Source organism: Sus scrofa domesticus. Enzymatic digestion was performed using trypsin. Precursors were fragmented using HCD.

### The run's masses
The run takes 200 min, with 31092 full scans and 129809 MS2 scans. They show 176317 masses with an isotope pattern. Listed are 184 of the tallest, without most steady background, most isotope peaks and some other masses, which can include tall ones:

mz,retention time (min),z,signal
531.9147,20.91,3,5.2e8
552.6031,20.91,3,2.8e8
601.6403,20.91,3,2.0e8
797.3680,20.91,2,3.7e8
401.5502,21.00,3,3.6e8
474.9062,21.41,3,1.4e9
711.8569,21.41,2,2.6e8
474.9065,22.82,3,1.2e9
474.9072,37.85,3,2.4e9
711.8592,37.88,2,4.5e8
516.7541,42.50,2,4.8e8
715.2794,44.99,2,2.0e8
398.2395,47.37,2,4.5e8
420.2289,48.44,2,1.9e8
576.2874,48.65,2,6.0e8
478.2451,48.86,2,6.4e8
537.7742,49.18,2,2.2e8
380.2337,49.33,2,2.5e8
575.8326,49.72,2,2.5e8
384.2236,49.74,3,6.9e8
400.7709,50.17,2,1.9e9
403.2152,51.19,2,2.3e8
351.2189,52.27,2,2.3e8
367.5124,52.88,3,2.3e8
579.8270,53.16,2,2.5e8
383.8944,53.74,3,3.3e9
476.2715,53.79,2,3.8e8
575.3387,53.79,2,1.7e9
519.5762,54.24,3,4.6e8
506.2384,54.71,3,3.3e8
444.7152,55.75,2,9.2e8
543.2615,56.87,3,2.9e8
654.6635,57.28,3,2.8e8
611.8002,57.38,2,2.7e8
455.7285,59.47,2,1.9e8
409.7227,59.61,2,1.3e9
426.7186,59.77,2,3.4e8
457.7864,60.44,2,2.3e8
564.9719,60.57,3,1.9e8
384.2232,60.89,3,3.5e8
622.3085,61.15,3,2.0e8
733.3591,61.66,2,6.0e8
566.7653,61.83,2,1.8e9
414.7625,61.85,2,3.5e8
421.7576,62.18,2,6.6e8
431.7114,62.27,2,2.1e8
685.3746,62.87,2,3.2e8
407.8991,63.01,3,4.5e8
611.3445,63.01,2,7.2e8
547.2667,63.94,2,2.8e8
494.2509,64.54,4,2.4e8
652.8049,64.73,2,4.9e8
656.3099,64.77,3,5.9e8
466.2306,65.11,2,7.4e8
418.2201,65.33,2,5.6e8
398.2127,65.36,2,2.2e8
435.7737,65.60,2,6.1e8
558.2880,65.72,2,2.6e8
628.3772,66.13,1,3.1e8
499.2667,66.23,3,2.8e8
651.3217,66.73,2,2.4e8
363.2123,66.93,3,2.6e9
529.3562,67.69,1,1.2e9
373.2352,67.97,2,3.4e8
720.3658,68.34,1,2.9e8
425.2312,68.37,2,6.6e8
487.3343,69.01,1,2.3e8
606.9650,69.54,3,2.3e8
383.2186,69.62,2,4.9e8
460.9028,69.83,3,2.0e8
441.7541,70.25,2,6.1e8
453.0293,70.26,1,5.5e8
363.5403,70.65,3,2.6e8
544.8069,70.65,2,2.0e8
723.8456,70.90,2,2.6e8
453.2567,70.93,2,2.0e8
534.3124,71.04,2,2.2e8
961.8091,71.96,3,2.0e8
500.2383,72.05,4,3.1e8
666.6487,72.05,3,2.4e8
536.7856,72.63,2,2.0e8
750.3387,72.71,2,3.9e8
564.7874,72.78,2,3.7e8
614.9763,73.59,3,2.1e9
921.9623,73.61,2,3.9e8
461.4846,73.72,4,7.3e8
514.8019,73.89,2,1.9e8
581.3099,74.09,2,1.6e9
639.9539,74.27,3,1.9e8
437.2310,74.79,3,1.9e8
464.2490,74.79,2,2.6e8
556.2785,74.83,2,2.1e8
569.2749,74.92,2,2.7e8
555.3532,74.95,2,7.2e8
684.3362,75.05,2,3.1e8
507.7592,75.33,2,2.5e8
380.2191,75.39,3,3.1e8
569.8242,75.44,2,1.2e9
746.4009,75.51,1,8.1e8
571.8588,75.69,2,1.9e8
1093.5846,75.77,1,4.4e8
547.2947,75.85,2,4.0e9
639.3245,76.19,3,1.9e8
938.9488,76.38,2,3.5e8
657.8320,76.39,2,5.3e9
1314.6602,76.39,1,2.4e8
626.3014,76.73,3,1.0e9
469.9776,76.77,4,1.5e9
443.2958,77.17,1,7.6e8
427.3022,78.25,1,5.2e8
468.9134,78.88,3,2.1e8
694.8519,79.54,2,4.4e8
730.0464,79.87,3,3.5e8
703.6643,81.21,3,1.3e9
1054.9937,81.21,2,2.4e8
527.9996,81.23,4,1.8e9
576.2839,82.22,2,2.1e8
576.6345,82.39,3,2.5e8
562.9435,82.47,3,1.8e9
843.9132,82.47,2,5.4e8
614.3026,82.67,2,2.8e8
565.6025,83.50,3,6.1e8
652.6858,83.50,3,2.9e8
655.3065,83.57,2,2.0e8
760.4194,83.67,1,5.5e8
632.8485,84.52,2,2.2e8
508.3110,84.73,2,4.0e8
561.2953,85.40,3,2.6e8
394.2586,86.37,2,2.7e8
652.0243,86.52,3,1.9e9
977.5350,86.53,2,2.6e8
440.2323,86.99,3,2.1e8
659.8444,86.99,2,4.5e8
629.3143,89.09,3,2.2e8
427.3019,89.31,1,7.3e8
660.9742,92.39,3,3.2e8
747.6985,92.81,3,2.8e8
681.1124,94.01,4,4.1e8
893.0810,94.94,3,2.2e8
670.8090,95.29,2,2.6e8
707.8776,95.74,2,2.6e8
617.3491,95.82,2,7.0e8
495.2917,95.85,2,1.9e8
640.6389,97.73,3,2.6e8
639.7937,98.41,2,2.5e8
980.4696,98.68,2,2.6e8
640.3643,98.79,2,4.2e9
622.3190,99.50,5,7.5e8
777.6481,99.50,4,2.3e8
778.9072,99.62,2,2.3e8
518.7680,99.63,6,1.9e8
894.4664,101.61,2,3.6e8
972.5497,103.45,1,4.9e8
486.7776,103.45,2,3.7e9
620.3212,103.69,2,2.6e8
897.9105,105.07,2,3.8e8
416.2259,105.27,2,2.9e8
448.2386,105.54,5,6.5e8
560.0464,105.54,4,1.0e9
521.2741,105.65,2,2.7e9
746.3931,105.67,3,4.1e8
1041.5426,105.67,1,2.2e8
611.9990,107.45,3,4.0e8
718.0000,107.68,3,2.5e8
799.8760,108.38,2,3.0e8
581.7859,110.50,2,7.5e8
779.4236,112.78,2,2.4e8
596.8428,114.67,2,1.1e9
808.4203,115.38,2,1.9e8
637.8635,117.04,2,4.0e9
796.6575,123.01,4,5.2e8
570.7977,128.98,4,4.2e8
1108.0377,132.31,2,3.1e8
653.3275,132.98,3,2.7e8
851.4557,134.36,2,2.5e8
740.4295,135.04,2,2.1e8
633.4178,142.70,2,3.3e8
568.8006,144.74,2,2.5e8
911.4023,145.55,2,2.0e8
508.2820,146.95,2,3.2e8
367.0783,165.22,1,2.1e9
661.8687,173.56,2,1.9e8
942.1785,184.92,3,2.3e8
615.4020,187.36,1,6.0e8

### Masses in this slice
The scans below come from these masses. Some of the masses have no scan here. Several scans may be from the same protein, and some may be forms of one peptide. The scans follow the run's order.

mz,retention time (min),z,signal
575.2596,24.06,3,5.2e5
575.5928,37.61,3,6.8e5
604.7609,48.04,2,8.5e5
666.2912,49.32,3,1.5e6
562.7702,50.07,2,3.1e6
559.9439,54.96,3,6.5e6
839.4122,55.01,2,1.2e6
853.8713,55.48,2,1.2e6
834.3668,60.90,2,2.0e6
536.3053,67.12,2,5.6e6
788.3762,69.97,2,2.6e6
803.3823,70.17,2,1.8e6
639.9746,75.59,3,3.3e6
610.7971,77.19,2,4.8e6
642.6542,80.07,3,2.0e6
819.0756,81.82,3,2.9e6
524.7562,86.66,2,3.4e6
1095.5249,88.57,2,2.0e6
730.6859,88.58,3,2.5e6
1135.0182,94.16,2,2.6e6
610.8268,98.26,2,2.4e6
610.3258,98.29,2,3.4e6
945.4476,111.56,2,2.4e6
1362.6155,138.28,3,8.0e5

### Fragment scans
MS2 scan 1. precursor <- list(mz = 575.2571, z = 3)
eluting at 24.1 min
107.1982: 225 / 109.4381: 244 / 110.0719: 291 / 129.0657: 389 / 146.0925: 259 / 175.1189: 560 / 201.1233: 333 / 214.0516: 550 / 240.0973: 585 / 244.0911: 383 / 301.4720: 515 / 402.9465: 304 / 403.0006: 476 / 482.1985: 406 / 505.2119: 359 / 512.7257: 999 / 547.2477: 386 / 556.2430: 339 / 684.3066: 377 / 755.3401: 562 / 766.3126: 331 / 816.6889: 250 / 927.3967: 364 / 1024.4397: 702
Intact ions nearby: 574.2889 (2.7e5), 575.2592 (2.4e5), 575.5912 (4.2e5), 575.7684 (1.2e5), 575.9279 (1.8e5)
Assignments: 110.07 [Imm-H] | 129.07 [int. AG] | 175.12 [y1] | 201.12 [int. LS] | 240.10 [b2-NH3] | 244.09 [int. AGD] | 482.20 [b5-H2O] | 512.73 [y9++] | 547.25 [y4] | 556.24 [y10++] | 684.31 [y5] | 755.34 [y6] | 927.40 [y8] | 1024.44 [y9]
Putative IDs:
#1 QQAGDLSPGDAHQEDR (confidence 0.90)
Protein: Tankyrase 1-binding protein C-terminal domain-containing protein (A0A8D1FDF7)

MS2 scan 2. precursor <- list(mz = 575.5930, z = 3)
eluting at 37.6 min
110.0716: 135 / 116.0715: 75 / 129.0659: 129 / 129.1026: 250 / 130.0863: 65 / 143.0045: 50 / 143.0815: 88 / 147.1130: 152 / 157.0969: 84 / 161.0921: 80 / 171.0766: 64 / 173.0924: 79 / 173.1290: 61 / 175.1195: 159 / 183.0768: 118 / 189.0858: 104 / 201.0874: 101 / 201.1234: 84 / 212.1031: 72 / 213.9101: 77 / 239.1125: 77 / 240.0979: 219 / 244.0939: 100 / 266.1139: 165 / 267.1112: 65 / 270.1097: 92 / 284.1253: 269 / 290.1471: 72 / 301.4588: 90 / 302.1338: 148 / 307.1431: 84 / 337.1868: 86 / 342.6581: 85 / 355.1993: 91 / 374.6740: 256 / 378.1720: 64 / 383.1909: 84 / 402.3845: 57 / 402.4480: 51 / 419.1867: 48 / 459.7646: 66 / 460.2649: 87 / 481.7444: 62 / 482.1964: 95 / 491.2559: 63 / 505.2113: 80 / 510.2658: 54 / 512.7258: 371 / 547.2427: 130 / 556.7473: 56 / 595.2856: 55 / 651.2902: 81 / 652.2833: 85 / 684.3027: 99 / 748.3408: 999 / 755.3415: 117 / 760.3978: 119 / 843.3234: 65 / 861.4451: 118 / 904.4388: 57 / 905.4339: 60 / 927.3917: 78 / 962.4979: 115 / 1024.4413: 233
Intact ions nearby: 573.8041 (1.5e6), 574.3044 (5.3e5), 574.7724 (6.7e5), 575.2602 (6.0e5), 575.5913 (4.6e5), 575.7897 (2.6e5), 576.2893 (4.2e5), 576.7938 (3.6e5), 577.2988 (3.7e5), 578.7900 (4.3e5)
Assignments: 110.07 [Imm-H] | 175.12 [y1] | 239.11 [b2-H2O] | 240.10 [b2-NH3] | 244.09 [int. AGD] | 270.11 [int. PGD] | 290.15 [y2] | 342.66 [y5++] | 355.20 [int. LSPG] | 378.17 [y6++] | 419.19 [y3] | 482.20 [b5-H2O] | 512.73 [y9++] | 547.24 [y4] | 595.29 [b6-H2O] | 684.30 [y5] | 755.34 [y6] | 927.39 [y8] | 1024.44 [y9]
Putative IDs:
#1 QQAGDLSPGDAHQEDR isolated at M+1 (confidence 0.99)
Protein: Tankyrase 1-binding protein C-terminal domain-containing protein (A0A8D1FDF7)

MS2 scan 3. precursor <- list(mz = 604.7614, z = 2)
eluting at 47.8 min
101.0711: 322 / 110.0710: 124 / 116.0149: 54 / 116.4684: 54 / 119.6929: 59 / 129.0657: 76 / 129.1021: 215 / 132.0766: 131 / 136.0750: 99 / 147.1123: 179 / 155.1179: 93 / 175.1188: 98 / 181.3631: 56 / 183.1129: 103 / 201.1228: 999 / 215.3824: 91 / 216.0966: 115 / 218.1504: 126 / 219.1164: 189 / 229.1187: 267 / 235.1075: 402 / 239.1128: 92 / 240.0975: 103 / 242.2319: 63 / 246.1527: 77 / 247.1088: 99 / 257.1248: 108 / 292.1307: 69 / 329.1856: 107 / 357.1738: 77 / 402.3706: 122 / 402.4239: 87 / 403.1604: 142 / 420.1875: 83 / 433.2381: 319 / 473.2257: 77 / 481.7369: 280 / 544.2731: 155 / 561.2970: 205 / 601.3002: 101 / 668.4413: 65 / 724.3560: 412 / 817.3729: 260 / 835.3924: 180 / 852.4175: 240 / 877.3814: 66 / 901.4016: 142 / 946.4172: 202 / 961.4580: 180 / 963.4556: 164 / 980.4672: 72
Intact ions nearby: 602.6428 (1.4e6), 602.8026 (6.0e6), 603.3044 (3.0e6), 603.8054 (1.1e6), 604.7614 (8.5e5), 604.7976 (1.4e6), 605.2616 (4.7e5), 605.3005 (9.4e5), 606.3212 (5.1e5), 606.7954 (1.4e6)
Assignments: 101.07 [Imm-Q] | 175.12 [y1] | 235.11 [a2] | 329.19 [y3] | 544.27 [y5] | 601.30 [y6] | 817.37 [y8] | 946.42 [y9]
Putative IDs:
#1 DFESEGSQGPR (confidence 0.85)
Protein: Tankyrase 1-binding protein C-terminal domain-containing protein (A0A8D1FDF7)
Probably co-isolated: DLQQYQSQAK, charge 2, m/z 604.80; its peaks: 147.11 [y1] | 218.15 [y2] | 229.12 [b2] | 357.17 [b3] | 433.24 [y4] | 561.30 [y5] | 724.36 [y6] | 852.42 [y7] | 980.47 [y8]

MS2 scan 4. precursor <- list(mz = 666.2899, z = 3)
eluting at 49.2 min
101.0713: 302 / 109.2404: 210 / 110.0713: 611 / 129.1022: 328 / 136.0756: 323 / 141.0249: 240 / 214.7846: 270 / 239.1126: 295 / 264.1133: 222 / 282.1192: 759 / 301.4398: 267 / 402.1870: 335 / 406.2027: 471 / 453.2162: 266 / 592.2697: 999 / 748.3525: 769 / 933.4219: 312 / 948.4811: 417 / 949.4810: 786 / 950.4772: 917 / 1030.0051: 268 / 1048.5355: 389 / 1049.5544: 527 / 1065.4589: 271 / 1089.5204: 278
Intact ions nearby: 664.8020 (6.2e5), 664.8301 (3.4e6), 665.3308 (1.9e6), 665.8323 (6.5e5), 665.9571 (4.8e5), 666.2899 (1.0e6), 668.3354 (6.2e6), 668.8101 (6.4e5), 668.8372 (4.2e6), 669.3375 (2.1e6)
Assignments: 101.07 [Imm-Q] | 406.20 [y4] | 592.27 [y6] | 748.35 [y8] | 933.42 [y10]
Putative IDs:
#1 ERDWTSQC[+57.0215]GQGVGEGSSR isolated at M+1 (confidence 0.60)
Protein: Tankyrase 1-binding protein C-terminal domain-containing protein (A0A8D1FDF7), if the peptide is right

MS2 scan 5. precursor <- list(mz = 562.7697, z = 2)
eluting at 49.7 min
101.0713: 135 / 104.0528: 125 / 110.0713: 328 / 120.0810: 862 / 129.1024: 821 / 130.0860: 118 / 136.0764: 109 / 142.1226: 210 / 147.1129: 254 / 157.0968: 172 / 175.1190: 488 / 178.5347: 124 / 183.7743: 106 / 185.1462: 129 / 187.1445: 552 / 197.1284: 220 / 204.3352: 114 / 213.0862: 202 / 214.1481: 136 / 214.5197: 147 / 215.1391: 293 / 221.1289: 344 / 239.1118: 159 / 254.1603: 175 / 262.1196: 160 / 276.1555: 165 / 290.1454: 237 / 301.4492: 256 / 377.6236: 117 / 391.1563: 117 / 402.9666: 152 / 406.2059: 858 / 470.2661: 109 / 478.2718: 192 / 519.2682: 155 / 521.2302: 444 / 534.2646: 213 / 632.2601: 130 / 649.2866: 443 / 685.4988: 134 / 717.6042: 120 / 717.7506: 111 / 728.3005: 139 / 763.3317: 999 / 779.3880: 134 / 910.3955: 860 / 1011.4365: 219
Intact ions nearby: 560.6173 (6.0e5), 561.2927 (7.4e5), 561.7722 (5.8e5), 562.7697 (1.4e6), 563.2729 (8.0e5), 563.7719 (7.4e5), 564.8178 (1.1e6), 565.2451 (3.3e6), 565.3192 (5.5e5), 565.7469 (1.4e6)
Assignments: 101.07 [Imm-Q] | 120.08 [Imm-F] | 175.12 [y1] | 187.14 [a2] | 197.13 [b2-H2O] | 215.14 [b2] | 262.12 [int. FN] | 406.21 [y4] | 521.23 [y5] | 632.26 [y6-NH3] | 649.29 [y6] | 763.33 [y7] | 910.40 [y8] | 1011.44 [y9]
Putative IDs:
#1 LTFNQDGSSR (confidence 0.99)
Protein: Tankyrase 1-binding protein C-terminal domain-containing protein (A0A8D1FDF7)

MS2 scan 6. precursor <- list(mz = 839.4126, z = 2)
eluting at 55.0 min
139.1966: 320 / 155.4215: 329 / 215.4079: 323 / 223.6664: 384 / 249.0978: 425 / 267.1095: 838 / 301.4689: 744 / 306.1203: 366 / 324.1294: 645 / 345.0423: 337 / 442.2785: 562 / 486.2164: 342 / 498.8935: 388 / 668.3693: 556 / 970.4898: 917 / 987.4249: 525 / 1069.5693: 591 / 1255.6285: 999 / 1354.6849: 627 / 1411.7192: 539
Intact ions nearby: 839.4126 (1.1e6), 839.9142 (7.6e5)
Assignments: 249.10 [b2-H2O] | 267.11 [b2] | 306.12 [b3-H2O] | 324.13 [b3] | 442.28 [y4] | 668.37 [y6] | 970.49 [y9] | 1069.57 [y10] | 1255.63 [y12] | 1354.68 [y13] | 1411.72 [y14]
Putative IDs:
#1 EHGVGEVSQSPEPGLR (confidence 0.90)
Protein: Tankyrase 1-binding protein C-terminal domain-containing protein (A0A8D1FDF7)

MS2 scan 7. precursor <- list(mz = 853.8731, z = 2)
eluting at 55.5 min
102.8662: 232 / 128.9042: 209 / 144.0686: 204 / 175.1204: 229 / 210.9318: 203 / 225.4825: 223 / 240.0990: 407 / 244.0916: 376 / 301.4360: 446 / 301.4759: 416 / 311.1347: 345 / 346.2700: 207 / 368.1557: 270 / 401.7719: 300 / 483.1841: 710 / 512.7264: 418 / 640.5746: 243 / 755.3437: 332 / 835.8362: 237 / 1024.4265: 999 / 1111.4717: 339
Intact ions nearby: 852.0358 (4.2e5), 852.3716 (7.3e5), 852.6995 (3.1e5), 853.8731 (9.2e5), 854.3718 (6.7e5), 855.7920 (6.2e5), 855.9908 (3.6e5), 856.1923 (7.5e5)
Relative to scan 1, the neutral mass is about 17.02 Da lighter. The peaks in common include scan 1's y1, y6, y9 and y9++.
Assignments: 175.12 [y1] | 240.10 [b2] | 244.09 [int. AGD] | 311.13 [b3] | 368.16 [b4] | 483.18 [b5] | 512.73 [y9++] | 755.34 [y6] | 1024.43 [y9] | 1111.47 [y10]
Putative IDs:
#1 [-17.0265]-QQAGDLSPGDAHQEDR (confidence 0.99)
Protein: Tankyrase 1-binding protein C-terminal domain-containing protein (A0A8D1FDF7)

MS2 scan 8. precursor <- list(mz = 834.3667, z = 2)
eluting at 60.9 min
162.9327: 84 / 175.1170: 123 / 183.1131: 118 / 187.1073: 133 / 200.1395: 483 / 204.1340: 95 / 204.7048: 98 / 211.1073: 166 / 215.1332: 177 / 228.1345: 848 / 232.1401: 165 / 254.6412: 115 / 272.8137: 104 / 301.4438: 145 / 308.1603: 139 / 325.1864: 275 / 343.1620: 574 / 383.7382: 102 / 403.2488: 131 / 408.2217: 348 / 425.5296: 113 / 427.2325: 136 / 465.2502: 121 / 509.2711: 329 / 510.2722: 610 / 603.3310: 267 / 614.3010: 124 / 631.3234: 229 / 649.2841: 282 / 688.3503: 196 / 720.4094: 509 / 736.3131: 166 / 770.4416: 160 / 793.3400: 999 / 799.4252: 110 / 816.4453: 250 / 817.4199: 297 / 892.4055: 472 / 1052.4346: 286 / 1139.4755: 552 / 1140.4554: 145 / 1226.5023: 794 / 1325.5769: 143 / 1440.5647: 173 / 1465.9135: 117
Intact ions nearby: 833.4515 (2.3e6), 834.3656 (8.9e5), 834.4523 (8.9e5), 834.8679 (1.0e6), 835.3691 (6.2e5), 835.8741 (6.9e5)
Assignments: 175.12 [y1] | 187.11 [int. VS] | 200.14 [a2] | 211.11 [b2-NH3] | 228.13 [b2] | 232.14 [y2] | 343.16 [b3] | 649.28 [y7] | 736.31 [y8] | 793.34 [y9] | 892.41 [y10] | 1052.43 [y11] | 1139.48 [y12] | 1226.50 [y13] | 1325.58 [y14]
Putative IDs:
#1 NLDVSSC[+57.0215]VGSGGSSEGR (confidence 0.99)
Protein: Tankyrase 1-binding protein C-terminal domain-containing protein (A0A8D1FDF7)

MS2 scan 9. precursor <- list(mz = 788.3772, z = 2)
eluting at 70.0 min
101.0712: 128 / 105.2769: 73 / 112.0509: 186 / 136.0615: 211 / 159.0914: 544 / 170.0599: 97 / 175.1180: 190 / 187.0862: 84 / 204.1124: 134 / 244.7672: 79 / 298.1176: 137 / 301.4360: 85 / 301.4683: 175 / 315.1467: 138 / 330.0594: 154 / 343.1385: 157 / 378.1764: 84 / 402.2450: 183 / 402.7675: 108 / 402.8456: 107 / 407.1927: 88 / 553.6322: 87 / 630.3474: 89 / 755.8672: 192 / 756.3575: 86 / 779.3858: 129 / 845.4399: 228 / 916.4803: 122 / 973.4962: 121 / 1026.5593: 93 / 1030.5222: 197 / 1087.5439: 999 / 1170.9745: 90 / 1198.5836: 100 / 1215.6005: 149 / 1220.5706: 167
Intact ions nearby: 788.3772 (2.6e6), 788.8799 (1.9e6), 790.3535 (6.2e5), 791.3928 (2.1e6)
Assignments: 101.07 [Imm-Q] | 159.09 [Imm-W] | 175.12 [y1] | 343.14 [b3-H2O] | 402.25 [y4] | 630.35 [y6] | 845.44 [y8] | 916.48 [y9] | 973.50 [y10] | 1030.52 [y11] | 1087.54 [y12] | 1198.58 [y13-NH3] | 1215.60 [y13]
Putative IDs:
#1 SSWQGGGASQEVGGLR (confidence 0.99)
Protein: Tankyrase 1-binding protein C-terminal domain-containing protein (A0A8D1FDF7)

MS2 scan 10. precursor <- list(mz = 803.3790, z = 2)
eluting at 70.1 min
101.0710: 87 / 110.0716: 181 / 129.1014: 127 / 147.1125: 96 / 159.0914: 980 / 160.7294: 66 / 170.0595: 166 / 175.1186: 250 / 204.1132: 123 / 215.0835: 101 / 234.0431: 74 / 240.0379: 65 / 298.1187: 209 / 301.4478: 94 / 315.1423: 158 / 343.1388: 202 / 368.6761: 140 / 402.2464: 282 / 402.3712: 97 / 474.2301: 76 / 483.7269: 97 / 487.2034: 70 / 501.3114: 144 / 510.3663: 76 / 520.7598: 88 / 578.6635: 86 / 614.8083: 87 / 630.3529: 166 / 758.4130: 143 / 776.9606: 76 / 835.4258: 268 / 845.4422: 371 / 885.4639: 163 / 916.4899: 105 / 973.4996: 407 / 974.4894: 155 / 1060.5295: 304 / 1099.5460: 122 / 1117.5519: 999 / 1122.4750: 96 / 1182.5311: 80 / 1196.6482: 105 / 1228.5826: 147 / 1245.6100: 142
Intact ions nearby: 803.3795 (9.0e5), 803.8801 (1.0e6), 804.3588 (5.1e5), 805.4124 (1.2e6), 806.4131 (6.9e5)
Assignments: 101.07 [Imm-Q] | 159.09 [Imm-W] | 175.12 [y1] | 315.14 [int. WQ] | 343.14 [b3-H2O] | 402.25 [y4] | 501.31 [y5] | 630.35 [y6] | 758.41 [y7] | 845.44 [y8] | 973.50 [y10] | 1060.53 [y11] | 1099.55 [y12-H2O] | 1117.55 [y12] | 1228.58 [y13-NH3] | 1245.61 [y13]
Putative IDs:
#1 SSWQGSGASQEVGGLR (confidence 0.90)
Protein: a variant or close relative of Tankyrase 1-binding protein C-terminal domain-containing protein (A0A8D1FDF7)

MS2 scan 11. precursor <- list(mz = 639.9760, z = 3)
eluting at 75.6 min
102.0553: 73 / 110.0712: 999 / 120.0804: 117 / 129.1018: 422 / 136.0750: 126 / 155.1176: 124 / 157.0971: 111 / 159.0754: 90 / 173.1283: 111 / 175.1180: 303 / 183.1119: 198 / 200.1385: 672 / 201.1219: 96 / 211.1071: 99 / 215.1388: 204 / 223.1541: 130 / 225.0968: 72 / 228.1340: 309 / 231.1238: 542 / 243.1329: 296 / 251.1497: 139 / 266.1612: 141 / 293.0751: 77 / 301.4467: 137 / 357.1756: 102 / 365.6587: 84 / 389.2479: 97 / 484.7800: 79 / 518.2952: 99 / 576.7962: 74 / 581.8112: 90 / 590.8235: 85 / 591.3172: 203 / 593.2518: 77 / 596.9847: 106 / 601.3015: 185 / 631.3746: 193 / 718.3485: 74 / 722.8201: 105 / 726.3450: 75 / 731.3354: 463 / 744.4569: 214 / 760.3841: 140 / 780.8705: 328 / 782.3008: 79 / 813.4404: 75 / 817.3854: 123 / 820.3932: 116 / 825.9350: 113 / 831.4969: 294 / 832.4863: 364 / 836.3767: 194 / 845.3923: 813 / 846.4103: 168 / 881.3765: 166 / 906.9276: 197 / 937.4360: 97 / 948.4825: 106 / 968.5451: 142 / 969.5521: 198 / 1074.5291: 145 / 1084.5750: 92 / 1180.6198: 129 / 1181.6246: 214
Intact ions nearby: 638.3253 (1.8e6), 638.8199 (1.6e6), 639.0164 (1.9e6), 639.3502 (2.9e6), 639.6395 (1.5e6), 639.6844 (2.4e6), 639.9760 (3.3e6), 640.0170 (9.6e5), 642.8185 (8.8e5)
Assignments: 102.06 [Imm-E] | 120.08 [Imm-F] | 175.12 [y1] | 200.14 [a2] | 211.11 [b2-NH3] | 228.13 [b2] | 357.18 [b3] | 601.30 [y6] | 722.82 [y13-NH3++] | 731.34 [y13++] | 780.87 [y14++] | 817.39 [y8] | 845.39 [y15++]
Putative IDs:
#1 NLEVPRDFESEGSQGPR isolated at M+1 (confidence 0.90)
Protein: Tankyrase 1-binding protein C-terminal domain-containing protein (A0A8D1FDF7)

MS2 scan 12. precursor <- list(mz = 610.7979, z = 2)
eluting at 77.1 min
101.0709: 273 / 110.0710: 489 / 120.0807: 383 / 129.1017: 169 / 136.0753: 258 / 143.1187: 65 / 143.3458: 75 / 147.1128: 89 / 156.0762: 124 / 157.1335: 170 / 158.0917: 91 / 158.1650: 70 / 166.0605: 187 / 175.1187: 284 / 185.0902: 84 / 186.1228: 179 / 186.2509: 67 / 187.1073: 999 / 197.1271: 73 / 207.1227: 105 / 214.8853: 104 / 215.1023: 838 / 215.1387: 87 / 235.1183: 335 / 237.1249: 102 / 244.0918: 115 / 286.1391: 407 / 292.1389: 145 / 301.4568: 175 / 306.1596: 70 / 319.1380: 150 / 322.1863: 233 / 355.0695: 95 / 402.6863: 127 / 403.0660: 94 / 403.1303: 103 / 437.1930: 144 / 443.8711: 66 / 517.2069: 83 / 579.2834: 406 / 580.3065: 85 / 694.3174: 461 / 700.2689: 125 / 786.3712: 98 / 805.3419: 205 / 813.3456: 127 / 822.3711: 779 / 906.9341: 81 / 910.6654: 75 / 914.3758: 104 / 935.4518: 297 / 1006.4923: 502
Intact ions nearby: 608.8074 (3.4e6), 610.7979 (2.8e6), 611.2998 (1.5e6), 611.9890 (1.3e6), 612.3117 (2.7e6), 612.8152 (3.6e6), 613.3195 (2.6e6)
Assignments: 101.07 [Imm-Q] | 120.08 [Imm-F] | 158.09 [y1-NH3] | 175.12 [y1] | 187.11 [a2] | 215.10 [b2] | 244.09 [int. QD] | 286.14 [b3] | 322.19 [y2] | 402.69 [y6-H2O++] | 579.28 [y4] | 694.32 [y5] | 805.34 [y6-NH3] | 822.37 [y6] | 935.45 [y7] | 1006.49 [y8]
Putative IDs:
#1 DVALQDQEFR (confidence 0.99)
Protein: Tankyrase 1-binding protein C-terminal domain-containing protein (A0A8D1FDF7)

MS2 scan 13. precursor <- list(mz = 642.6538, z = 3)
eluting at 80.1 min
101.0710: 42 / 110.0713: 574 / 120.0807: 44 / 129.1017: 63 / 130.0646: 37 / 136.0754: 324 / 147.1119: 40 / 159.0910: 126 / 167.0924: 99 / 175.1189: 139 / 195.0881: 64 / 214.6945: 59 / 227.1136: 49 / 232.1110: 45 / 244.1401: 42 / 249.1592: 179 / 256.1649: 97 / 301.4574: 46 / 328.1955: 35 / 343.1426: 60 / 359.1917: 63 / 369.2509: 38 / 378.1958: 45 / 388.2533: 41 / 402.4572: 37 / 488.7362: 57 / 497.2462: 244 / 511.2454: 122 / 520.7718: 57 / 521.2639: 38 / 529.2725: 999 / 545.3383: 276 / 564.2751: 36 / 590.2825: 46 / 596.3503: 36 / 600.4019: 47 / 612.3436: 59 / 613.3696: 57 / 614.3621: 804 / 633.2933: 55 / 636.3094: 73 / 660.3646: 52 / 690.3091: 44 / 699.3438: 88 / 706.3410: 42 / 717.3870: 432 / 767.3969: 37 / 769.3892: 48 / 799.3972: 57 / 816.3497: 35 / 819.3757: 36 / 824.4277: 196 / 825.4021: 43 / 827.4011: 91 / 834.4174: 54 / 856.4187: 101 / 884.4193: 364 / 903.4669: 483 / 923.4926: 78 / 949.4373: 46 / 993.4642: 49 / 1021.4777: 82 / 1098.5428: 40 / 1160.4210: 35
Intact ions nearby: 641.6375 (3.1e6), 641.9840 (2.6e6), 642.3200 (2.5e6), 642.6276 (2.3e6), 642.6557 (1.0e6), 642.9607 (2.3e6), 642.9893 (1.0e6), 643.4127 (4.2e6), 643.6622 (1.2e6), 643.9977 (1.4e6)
Assignments: 101.07 [Imm-Q] | 110.07 [Imm-H] | 159.09 [Imm-W] | 167.09 [int. GH-CO] | 175.12 [y1] | 195.09 [int. GH] | 244.14 [a2] | 328.20 [y3-NH3] | 359.19 [y7++] | 511.25 [b10++] | 520.77 [y9++] | 545.34 [y5] | 633.29 [y12-NH3++] | 636.31 [precursor-NH3+++] | 660.36 [y6] | 690.31 [b13++] | 699.34 [b7] | 717.39 [y7] | 827.40 [b8] | 884.42 [b9] | 903.47 [y8] | 1021.48 [b10]
Putative IDs:
#1 DRELGAGQGHWGDSLGLR isolated at M+2 (confidence 0.90)
Protein: Tankyrase 1-binding protein C-terminal domain-containing protein (A0A8D1FDF7)

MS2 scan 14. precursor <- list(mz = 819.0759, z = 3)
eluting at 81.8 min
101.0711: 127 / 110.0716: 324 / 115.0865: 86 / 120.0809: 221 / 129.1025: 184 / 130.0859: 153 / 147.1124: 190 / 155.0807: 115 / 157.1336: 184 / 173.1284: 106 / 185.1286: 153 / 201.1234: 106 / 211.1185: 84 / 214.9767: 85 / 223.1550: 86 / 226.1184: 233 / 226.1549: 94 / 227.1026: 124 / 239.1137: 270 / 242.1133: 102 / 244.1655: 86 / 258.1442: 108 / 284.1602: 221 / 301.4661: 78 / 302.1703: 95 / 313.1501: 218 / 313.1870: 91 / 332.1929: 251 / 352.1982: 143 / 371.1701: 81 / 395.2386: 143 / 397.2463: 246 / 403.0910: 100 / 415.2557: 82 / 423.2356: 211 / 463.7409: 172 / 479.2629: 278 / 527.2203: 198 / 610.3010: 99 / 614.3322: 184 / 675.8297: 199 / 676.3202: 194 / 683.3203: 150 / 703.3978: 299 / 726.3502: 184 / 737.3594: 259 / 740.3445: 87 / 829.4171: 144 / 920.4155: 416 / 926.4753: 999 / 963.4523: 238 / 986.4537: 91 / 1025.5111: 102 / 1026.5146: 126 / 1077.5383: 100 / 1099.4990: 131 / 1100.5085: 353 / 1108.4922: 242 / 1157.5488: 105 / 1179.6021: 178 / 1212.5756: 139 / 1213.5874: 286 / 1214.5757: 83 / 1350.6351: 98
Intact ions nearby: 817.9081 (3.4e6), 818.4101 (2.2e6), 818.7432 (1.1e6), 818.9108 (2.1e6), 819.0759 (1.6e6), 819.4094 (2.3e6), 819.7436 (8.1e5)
Assignments: 101.07 [Imm-Q] | 110.07 [Imm-H] | 129.10 [y1-H2O] | 130.09 [y1-NH3] | 147.11 [y1] | 226.12 [int. PGA] | 226.15 [y2-H2O] | 242.11 [int. SPG] | 244.17 [y2] | 313.15 [int. QSP] | 463.74 [y9++] | 479.26 [int. PGVPGA] | 527.22 [b5] | 614.33 [y5] | 737.36 [b7] | 829.42 [y8] | 926.48 [y9] | 963.45 [b9]
Putative IDs:
#1 SSHQSPLPEPQSPGVPGASPC[+57.0215]LPK isolated at M+1 (confidence 0.90)
Protein: Tankyrase 1-binding protein C-terminal domain-containing protein (A0A8D1FDF7)

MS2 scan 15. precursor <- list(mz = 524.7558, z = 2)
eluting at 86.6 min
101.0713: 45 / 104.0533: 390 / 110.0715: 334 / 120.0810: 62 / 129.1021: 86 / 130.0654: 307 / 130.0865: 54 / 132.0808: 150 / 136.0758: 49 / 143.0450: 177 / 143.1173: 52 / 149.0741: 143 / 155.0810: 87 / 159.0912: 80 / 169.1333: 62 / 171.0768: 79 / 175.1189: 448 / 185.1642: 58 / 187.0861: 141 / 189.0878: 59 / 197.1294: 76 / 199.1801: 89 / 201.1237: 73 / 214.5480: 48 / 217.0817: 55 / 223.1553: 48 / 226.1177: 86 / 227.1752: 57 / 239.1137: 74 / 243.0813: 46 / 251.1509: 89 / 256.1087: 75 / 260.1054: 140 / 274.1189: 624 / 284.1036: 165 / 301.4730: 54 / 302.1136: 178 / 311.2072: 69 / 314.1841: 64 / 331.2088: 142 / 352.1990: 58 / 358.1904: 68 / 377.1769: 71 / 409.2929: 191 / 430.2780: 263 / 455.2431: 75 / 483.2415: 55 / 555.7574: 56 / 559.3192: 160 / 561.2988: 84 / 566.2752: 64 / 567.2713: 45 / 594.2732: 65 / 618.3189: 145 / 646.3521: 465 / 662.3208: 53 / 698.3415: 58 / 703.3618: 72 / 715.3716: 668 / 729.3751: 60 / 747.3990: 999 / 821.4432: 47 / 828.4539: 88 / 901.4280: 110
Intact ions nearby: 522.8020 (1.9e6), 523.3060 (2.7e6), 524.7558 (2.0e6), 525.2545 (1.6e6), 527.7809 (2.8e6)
Assignments: 159.09 [Imm-W] | 175.12 [y1] | 274.12 [a2] | 284.10 [b2-H2O] | 302.11 [b2] | 314.18 [y3-NH3] | 331.21 [y3] | 430.28 [y4] | 559.32 [y5] | 646.35 [y6] | 747.40 [y7]
Putative IDs:
#1 DWTSEVGVR (confidence 0.99)
Protein: Tankyrase 1-binding protein C-terminal domain-containing protein (A0A8D1FDF7)

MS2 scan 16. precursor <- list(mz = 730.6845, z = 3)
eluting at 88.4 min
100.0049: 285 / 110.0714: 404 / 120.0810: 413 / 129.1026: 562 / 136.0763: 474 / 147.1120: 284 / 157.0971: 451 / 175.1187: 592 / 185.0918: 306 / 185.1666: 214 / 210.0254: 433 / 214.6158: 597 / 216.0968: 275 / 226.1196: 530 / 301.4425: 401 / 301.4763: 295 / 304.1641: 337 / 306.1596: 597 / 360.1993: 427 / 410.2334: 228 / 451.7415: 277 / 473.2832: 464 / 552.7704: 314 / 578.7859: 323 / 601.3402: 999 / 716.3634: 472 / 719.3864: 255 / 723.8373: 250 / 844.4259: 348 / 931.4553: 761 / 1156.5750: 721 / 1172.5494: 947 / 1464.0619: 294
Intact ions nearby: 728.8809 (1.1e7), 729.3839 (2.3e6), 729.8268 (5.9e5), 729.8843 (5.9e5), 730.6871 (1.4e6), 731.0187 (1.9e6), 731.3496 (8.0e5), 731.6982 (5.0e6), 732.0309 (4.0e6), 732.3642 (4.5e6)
Assignments: 120.08 [Imm-F] | 175.12 [y1] | 216.10 [int. TGG] | 360.20 [y3] | 473.28 [y4] | 578.79 [y11++] | 601.34 [y6] | 716.36 [y7] | 844.43 [y8] | 931.46 [y9] | 1156.58 [y11]
Putative IDs:
#1 TETGGLFGPSSPQSQDGALGQR (confidence 0.90)
Protein: a variant or close relative of Tankyrase 1-binding protein C-terminal domain-containing protein (A0A8D1FDF7)

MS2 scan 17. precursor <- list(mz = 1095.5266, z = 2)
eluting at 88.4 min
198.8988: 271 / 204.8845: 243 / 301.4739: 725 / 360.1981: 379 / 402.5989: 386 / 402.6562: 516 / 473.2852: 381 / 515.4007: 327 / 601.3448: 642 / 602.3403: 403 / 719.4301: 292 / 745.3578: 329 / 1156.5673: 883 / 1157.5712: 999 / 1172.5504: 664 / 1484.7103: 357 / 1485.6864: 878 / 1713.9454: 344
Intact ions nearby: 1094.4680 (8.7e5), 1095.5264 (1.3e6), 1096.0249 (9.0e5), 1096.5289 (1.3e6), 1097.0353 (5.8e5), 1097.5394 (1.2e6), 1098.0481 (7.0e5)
Same neutral mass as scan 16, at another charge and at about the same time. Recurring here: scan 16's y3, y4, y6 and y11.
Assignments: 360.20 [y3] | 473.29 [y4] | 601.34 [y6] | 745.36 [b8-H2O] | 1156.57 [y11] | 1157.57 [y11 isotope] | 1484.71 [y15]
Putative IDs:
#1 TETGGLFGPSSPQSQDGALGQR (confidence 0.60)
Protein: a variant or close relative of Tankyrase 1-binding protein C-terminal domain-containing protein (A0A8D1FDF7), if the peptide is right

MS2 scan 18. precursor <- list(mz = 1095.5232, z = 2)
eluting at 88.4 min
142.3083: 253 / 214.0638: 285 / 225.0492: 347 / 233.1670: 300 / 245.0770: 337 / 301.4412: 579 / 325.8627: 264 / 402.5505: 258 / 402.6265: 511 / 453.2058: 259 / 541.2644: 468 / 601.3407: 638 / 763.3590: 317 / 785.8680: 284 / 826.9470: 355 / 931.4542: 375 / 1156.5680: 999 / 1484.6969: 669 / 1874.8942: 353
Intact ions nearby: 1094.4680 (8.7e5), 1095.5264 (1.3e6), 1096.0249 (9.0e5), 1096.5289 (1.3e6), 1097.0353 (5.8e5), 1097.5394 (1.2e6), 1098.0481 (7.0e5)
The same neutral mass as scan 16, at another charge and at about the same time. The peaks in common include that scan's y6, y9 and y11.
Assignments: 541.26 [b6-H2O] | 601.34 [y6] | 763.36 [b8] | 931.45 [y9] | 1156.57 [y11] | 1484.70 [y15]
Putative IDs:
#1 TETGGLFGPSSPQSQDGALGQR (confidence 0.60)
Protein: a variant or close relative of Tankyrase 1-binding protein C-terminal domain-containing protein (A0A8D1FDF7), if the peptide is right

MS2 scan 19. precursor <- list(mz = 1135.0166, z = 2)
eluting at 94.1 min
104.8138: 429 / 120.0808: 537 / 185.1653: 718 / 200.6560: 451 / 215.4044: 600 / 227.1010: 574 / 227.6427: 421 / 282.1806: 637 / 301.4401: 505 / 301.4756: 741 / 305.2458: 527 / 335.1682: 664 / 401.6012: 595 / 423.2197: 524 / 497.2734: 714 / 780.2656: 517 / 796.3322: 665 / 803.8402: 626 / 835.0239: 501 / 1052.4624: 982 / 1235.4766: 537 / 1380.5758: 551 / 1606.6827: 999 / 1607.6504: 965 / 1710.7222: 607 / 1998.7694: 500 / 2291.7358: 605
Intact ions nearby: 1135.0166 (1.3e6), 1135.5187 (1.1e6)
Assignments: 120.08 [Imm-F] | 185.17 [a2] | 282.18 [b3-H2O] | 423.22 [y3] | 796.33 [y6] | 803.84 [y13++] | 1052.46 [y8] | 1380.58 [y11] | 1606.68 [y13]
Putative IDs:
#1 VLSAGFSPEEAQQQDEEFEK isolated at M+1 (confidence 0.90)
Protein: Tankyrase 1-binding protein C-terminal domain-containing protein (A0A8D1FDF7)

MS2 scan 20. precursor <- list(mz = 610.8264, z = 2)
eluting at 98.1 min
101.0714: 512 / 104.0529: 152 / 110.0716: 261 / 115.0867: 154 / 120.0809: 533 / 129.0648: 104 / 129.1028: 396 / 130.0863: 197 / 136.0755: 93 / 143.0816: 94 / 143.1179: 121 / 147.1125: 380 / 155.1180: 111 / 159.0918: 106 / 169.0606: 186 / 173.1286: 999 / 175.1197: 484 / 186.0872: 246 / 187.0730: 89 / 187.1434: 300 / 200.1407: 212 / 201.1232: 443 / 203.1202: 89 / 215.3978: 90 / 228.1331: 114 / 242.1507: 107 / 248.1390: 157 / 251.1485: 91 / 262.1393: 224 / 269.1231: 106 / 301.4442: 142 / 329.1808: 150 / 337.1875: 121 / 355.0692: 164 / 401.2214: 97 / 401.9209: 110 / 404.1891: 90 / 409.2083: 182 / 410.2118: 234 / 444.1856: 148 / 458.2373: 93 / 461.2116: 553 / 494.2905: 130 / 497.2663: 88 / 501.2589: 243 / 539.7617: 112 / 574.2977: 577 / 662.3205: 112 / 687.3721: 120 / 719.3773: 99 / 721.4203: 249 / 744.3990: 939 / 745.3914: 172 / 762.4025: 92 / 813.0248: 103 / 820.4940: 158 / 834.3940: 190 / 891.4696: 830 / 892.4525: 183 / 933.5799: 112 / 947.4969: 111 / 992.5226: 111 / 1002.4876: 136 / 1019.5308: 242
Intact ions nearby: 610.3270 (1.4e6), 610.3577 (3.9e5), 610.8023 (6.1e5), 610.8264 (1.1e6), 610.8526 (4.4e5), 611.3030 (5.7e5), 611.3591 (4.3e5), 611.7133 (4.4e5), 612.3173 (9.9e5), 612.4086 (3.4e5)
Assignments: 101.07 [Imm-Q] | 120.08 [Imm-F] | 173.13 [a2] | 175.12 [y1] | 201.12 [b2] | 242.15 [int. LQ] | 329.18 [b3] | 404.19 [y3] | 444.19 [y4-NH3] | 458.24 [b4-H2O] | 461.21 [y4] | 501.26 [y9-H2O++] | 574.30 [y5] | 687.37 [y6] | 744.40 [y7] | 891.47 [y8] | 1002.49 [y9-NH3] | 1019.53 [y9]
Putative IDs:
#1 SLQFGIIGNDR isolated at M+1 (confidence 0.99)
Protein: Tankyrase 1-binding protein C-terminal domain-containing protein (A0A8D1FDF7)

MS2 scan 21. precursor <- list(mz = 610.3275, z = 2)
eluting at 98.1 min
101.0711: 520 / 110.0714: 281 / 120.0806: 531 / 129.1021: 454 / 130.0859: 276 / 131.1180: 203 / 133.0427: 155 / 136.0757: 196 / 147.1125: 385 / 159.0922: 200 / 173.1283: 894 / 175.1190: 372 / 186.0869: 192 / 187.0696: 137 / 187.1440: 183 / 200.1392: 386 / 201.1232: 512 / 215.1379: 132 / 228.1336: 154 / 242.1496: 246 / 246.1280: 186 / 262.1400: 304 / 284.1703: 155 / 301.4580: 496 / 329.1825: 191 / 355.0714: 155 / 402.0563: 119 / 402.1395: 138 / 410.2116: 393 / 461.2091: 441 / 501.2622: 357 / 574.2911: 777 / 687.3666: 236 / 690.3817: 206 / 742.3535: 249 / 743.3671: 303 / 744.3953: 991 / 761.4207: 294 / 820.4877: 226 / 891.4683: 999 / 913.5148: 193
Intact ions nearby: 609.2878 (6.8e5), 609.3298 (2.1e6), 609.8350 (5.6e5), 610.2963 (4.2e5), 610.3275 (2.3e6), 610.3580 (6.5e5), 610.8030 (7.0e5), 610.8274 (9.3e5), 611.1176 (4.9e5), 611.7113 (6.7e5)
Assignments: 101.07 [Imm-Q] | 120.08 [Imm-F] | 173.13 [a2] | 175.12 [y1] | 201.12 [b2] | 242.15 [int. LQ] | 329.18 [b3] | 461.21 [y4] | 501.26 [y9-H2O++] | 574.29 [y5] | 687.37 [y6] | 744.40 [y7] | 891.47 [y8]
Putative IDs:
#1 SLQFGIIGNDR (confidence 0.99)
Protein: Tankyrase 1-binding protein C-terminal domain-containing protein (A0A8D1FDF7)

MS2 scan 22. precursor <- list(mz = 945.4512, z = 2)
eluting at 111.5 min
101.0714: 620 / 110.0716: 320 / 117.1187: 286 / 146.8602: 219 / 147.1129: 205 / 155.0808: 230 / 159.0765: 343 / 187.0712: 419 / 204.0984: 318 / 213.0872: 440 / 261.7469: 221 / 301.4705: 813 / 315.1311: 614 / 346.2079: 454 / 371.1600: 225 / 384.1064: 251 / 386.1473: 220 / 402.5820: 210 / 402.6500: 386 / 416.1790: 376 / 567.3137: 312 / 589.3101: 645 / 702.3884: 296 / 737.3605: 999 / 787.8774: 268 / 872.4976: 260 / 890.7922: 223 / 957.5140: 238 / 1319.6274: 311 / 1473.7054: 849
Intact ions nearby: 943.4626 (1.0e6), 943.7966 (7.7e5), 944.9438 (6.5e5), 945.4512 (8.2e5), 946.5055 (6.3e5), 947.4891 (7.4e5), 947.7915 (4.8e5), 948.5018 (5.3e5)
Assignments: 101.07 [Imm-Q] | 147.11 [y1] | 155.08 [int. PG] | 159.08 [a2] | 187.07 [b2] | 315.13 [b3] | 346.21 [y3] | 386.15 [int. PGAC[+57.0215]] | 416.18 [b4] | 589.31 [y5] | 702.39 [y6] | 737.36 [y14++] | 787.88 [y15++] | 872.50 [y8] | 1319.63 [y12] | 1473.71 [y14]
Putative IDs:
#1 DAQTPGAC[+57.0215]SEGLLGWAQK isolated at M+1 (confidence 0.99)
Protein: Tankyrase 1-binding protein C-terminal domain-containing protein (A0A8D1FDF7)

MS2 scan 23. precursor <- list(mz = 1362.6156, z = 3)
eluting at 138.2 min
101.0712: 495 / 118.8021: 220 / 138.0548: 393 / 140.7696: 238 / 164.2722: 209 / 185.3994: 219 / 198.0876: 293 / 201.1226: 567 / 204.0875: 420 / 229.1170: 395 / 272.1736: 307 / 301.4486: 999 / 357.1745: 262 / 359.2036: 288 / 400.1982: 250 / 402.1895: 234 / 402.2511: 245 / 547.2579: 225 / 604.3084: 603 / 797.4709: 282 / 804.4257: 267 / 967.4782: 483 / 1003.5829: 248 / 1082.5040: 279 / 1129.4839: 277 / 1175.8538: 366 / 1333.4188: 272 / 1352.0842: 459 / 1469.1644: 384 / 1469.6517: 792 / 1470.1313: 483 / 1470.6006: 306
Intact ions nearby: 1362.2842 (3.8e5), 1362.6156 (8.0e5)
Assignments: 101.07 [Imm-Q] | 201.12 [a2] | 229.12 [b2] | 272.17 [y2] | 357.17 [b3] | 359.20 [y3] | 547.26 [int. PHPSQ] | 604.31 [y6] | 804.43 [y8] | 967.48 [y9] | 1082.50 [y10]
Putative IDs:
#1 DLQSEFGIAADPHPSQFSPSGWSQDTSQDYSLGSTSPR isolated at M+3 (confidence 0.35)
#2 DLQSEFGIAADPHPSQFSPSGWSQ[+0.9840]DTSQDYSLGSTSPR isolated at M+2 (confidence 0.10)
#3 DLQSEFGIAADPHPSQ[+0.9840]FSPSGWSQDTSQDYSLGSTSPR isolated at M+2 (confidence 0.10)
#4 DLQSEFGIAADPHPSQFSPSGWSQDTSQ[+0.9840]DYSLGSTSPR isolated at M+2 (confidence 0.10)
The extra dalton could be deamidation or an isotope peak.
Protein: Tankyrase 1-binding protein C-terminal domain-containing protein (A0A8D1FDF7), if the peptide is right

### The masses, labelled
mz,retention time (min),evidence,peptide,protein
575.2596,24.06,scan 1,QQAGDLSPGDAHQEDR,Tankyrase 1-binding protein C-terminal domain-containing protein (A0A8D1FDF7)
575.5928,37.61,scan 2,QQAGDLSPGDAHQEDR isolated at M+1,Tankyrase 1-binding protein C-terminal domain-containing protein (A0A8D1FDF7)
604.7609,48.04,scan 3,DFESEGSQGPR,Tankyrase 1-binding protein C-terminal domain-containing protein (A0A8D1FDF7)
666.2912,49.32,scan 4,ERDWTSQC[+57.0215]GQGVGEGSSR isolated at M+1 (uncertain),"Tankyrase 1-binding protein C-terminal domain-containing protein (A0A8D1FDF7), if the peptide is right"
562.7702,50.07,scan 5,LTFNQDGSSR,Tankyrase 1-binding protein C-terminal domain-containing protein (A0A8D1FDF7)
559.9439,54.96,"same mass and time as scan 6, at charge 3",EHGVGEVSQSPEPGLR,Tankyrase 1-binding protein C-terminal domain-containing protein (A0A8D1FDF7)
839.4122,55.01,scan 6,EHGVGEVSQSPEPGLR,Tankyrase 1-binding protein C-terminal domain-containing protein (A0A8D1FDF7)
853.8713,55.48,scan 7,[-17.0265]-QQAGDLSPGDAHQEDR,Tankyrase 1-binding protein C-terminal domain-containing protein (A0A8D1FDF7)
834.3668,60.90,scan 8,NLDVSSC[+57.0215]VGSGGSSEGR,Tankyrase 1-binding protein C-terminal domain-containing protein (A0A8D1FDF7)
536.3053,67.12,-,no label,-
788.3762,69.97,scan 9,SSWQGGGASQEVGGLR,Tankyrase 1-binding protein C-terminal domain-containing protein (A0A8D1FDF7)
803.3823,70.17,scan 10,SSWQGSGASQEVGGLR,a variant or close relative of Tankyrase 1-binding protein C-terminal domain-containing protein (A0A8D1FDF7)
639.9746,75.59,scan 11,NLEVPRDFESEGSQGPR isolated at M+1,Tankyrase 1-binding protein C-terminal domain-containing protein (A0A8D1FDF7)
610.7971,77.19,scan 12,DVALQDQEFR,Tankyrase 1-binding protein C-terminal domain-containing protein (A0A8D1FDF7)
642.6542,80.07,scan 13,DRELGAGQGHWGDSLGLR isolated at M+2,Tankyrase 1-binding protein C-terminal domain-containing protein (A0A8D1FDF7)
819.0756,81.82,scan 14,SSHQSPLPEPQSPGVPGASPC[+57.0215]LPK isolated at M+1,Tankyrase 1-binding protein C-terminal domain-containing protein (A0A8D1FDF7)
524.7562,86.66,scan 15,DWTSEVGVR,Tankyrase 1-binding protein C-terminal domain-containing protein (A0A8D1FDF7)
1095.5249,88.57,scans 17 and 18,TETGGLFGPSSPQSQDGALGQR (uncertain),"a variant or close relative of Tankyrase 1-binding protein C-terminal domain-containing protein (A0A8D1FDF7), if the peptide is right"
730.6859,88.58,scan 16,TETGGLFGPSSPQSQDGALGQR,a variant or close relative of Tankyrase 1-binding protein C-terminal domain-containing protein (A0A8D1FDF7)
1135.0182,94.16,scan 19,VLSAGFSPEEAQQQDEEFEK isolated at M+1,Tankyrase 1-binding protein C-terminal domain-containing protein (A0A8D1FDF7)
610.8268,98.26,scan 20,SLQFGIIGNDR isolated at M+1,Tankyrase 1-binding protein C-terminal domain-containing protein (A0A8D1FDF7)
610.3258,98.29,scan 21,SLQFGIIGNDR,Tankyrase 1-binding protein C-terminal domain-containing protein (A0A8D1FDF7)
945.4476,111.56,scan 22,DAQTPGAC[+57.0215]SEGLLGWAQK isolated at M+1,Tankyrase 1-binding protein C-terminal domain-containing protein (A0A8D1FDF7)
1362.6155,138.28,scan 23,DLQSEFGIAADPHPSQFSPSGWSQDTSQDYSLGSTSPR isolated at M+3 (only a guess),"Tankyrase 1-binding protein C-terminal domain-containing protein (A0A8D1FDF7), if the peptide is right"

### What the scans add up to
- Scans 1, 2, 3, 5, 6, 7, 8, 9, 10, 11, 12, 13, 14, 15, 16, 19, 20, 21 and 22: 16 peptides of Tankyrase 1-binding protein C-terminal domain-containing protein (A0A8D1FDF7) or of its close relatives. Scans 4, 17, 18 and 23 may belong here too.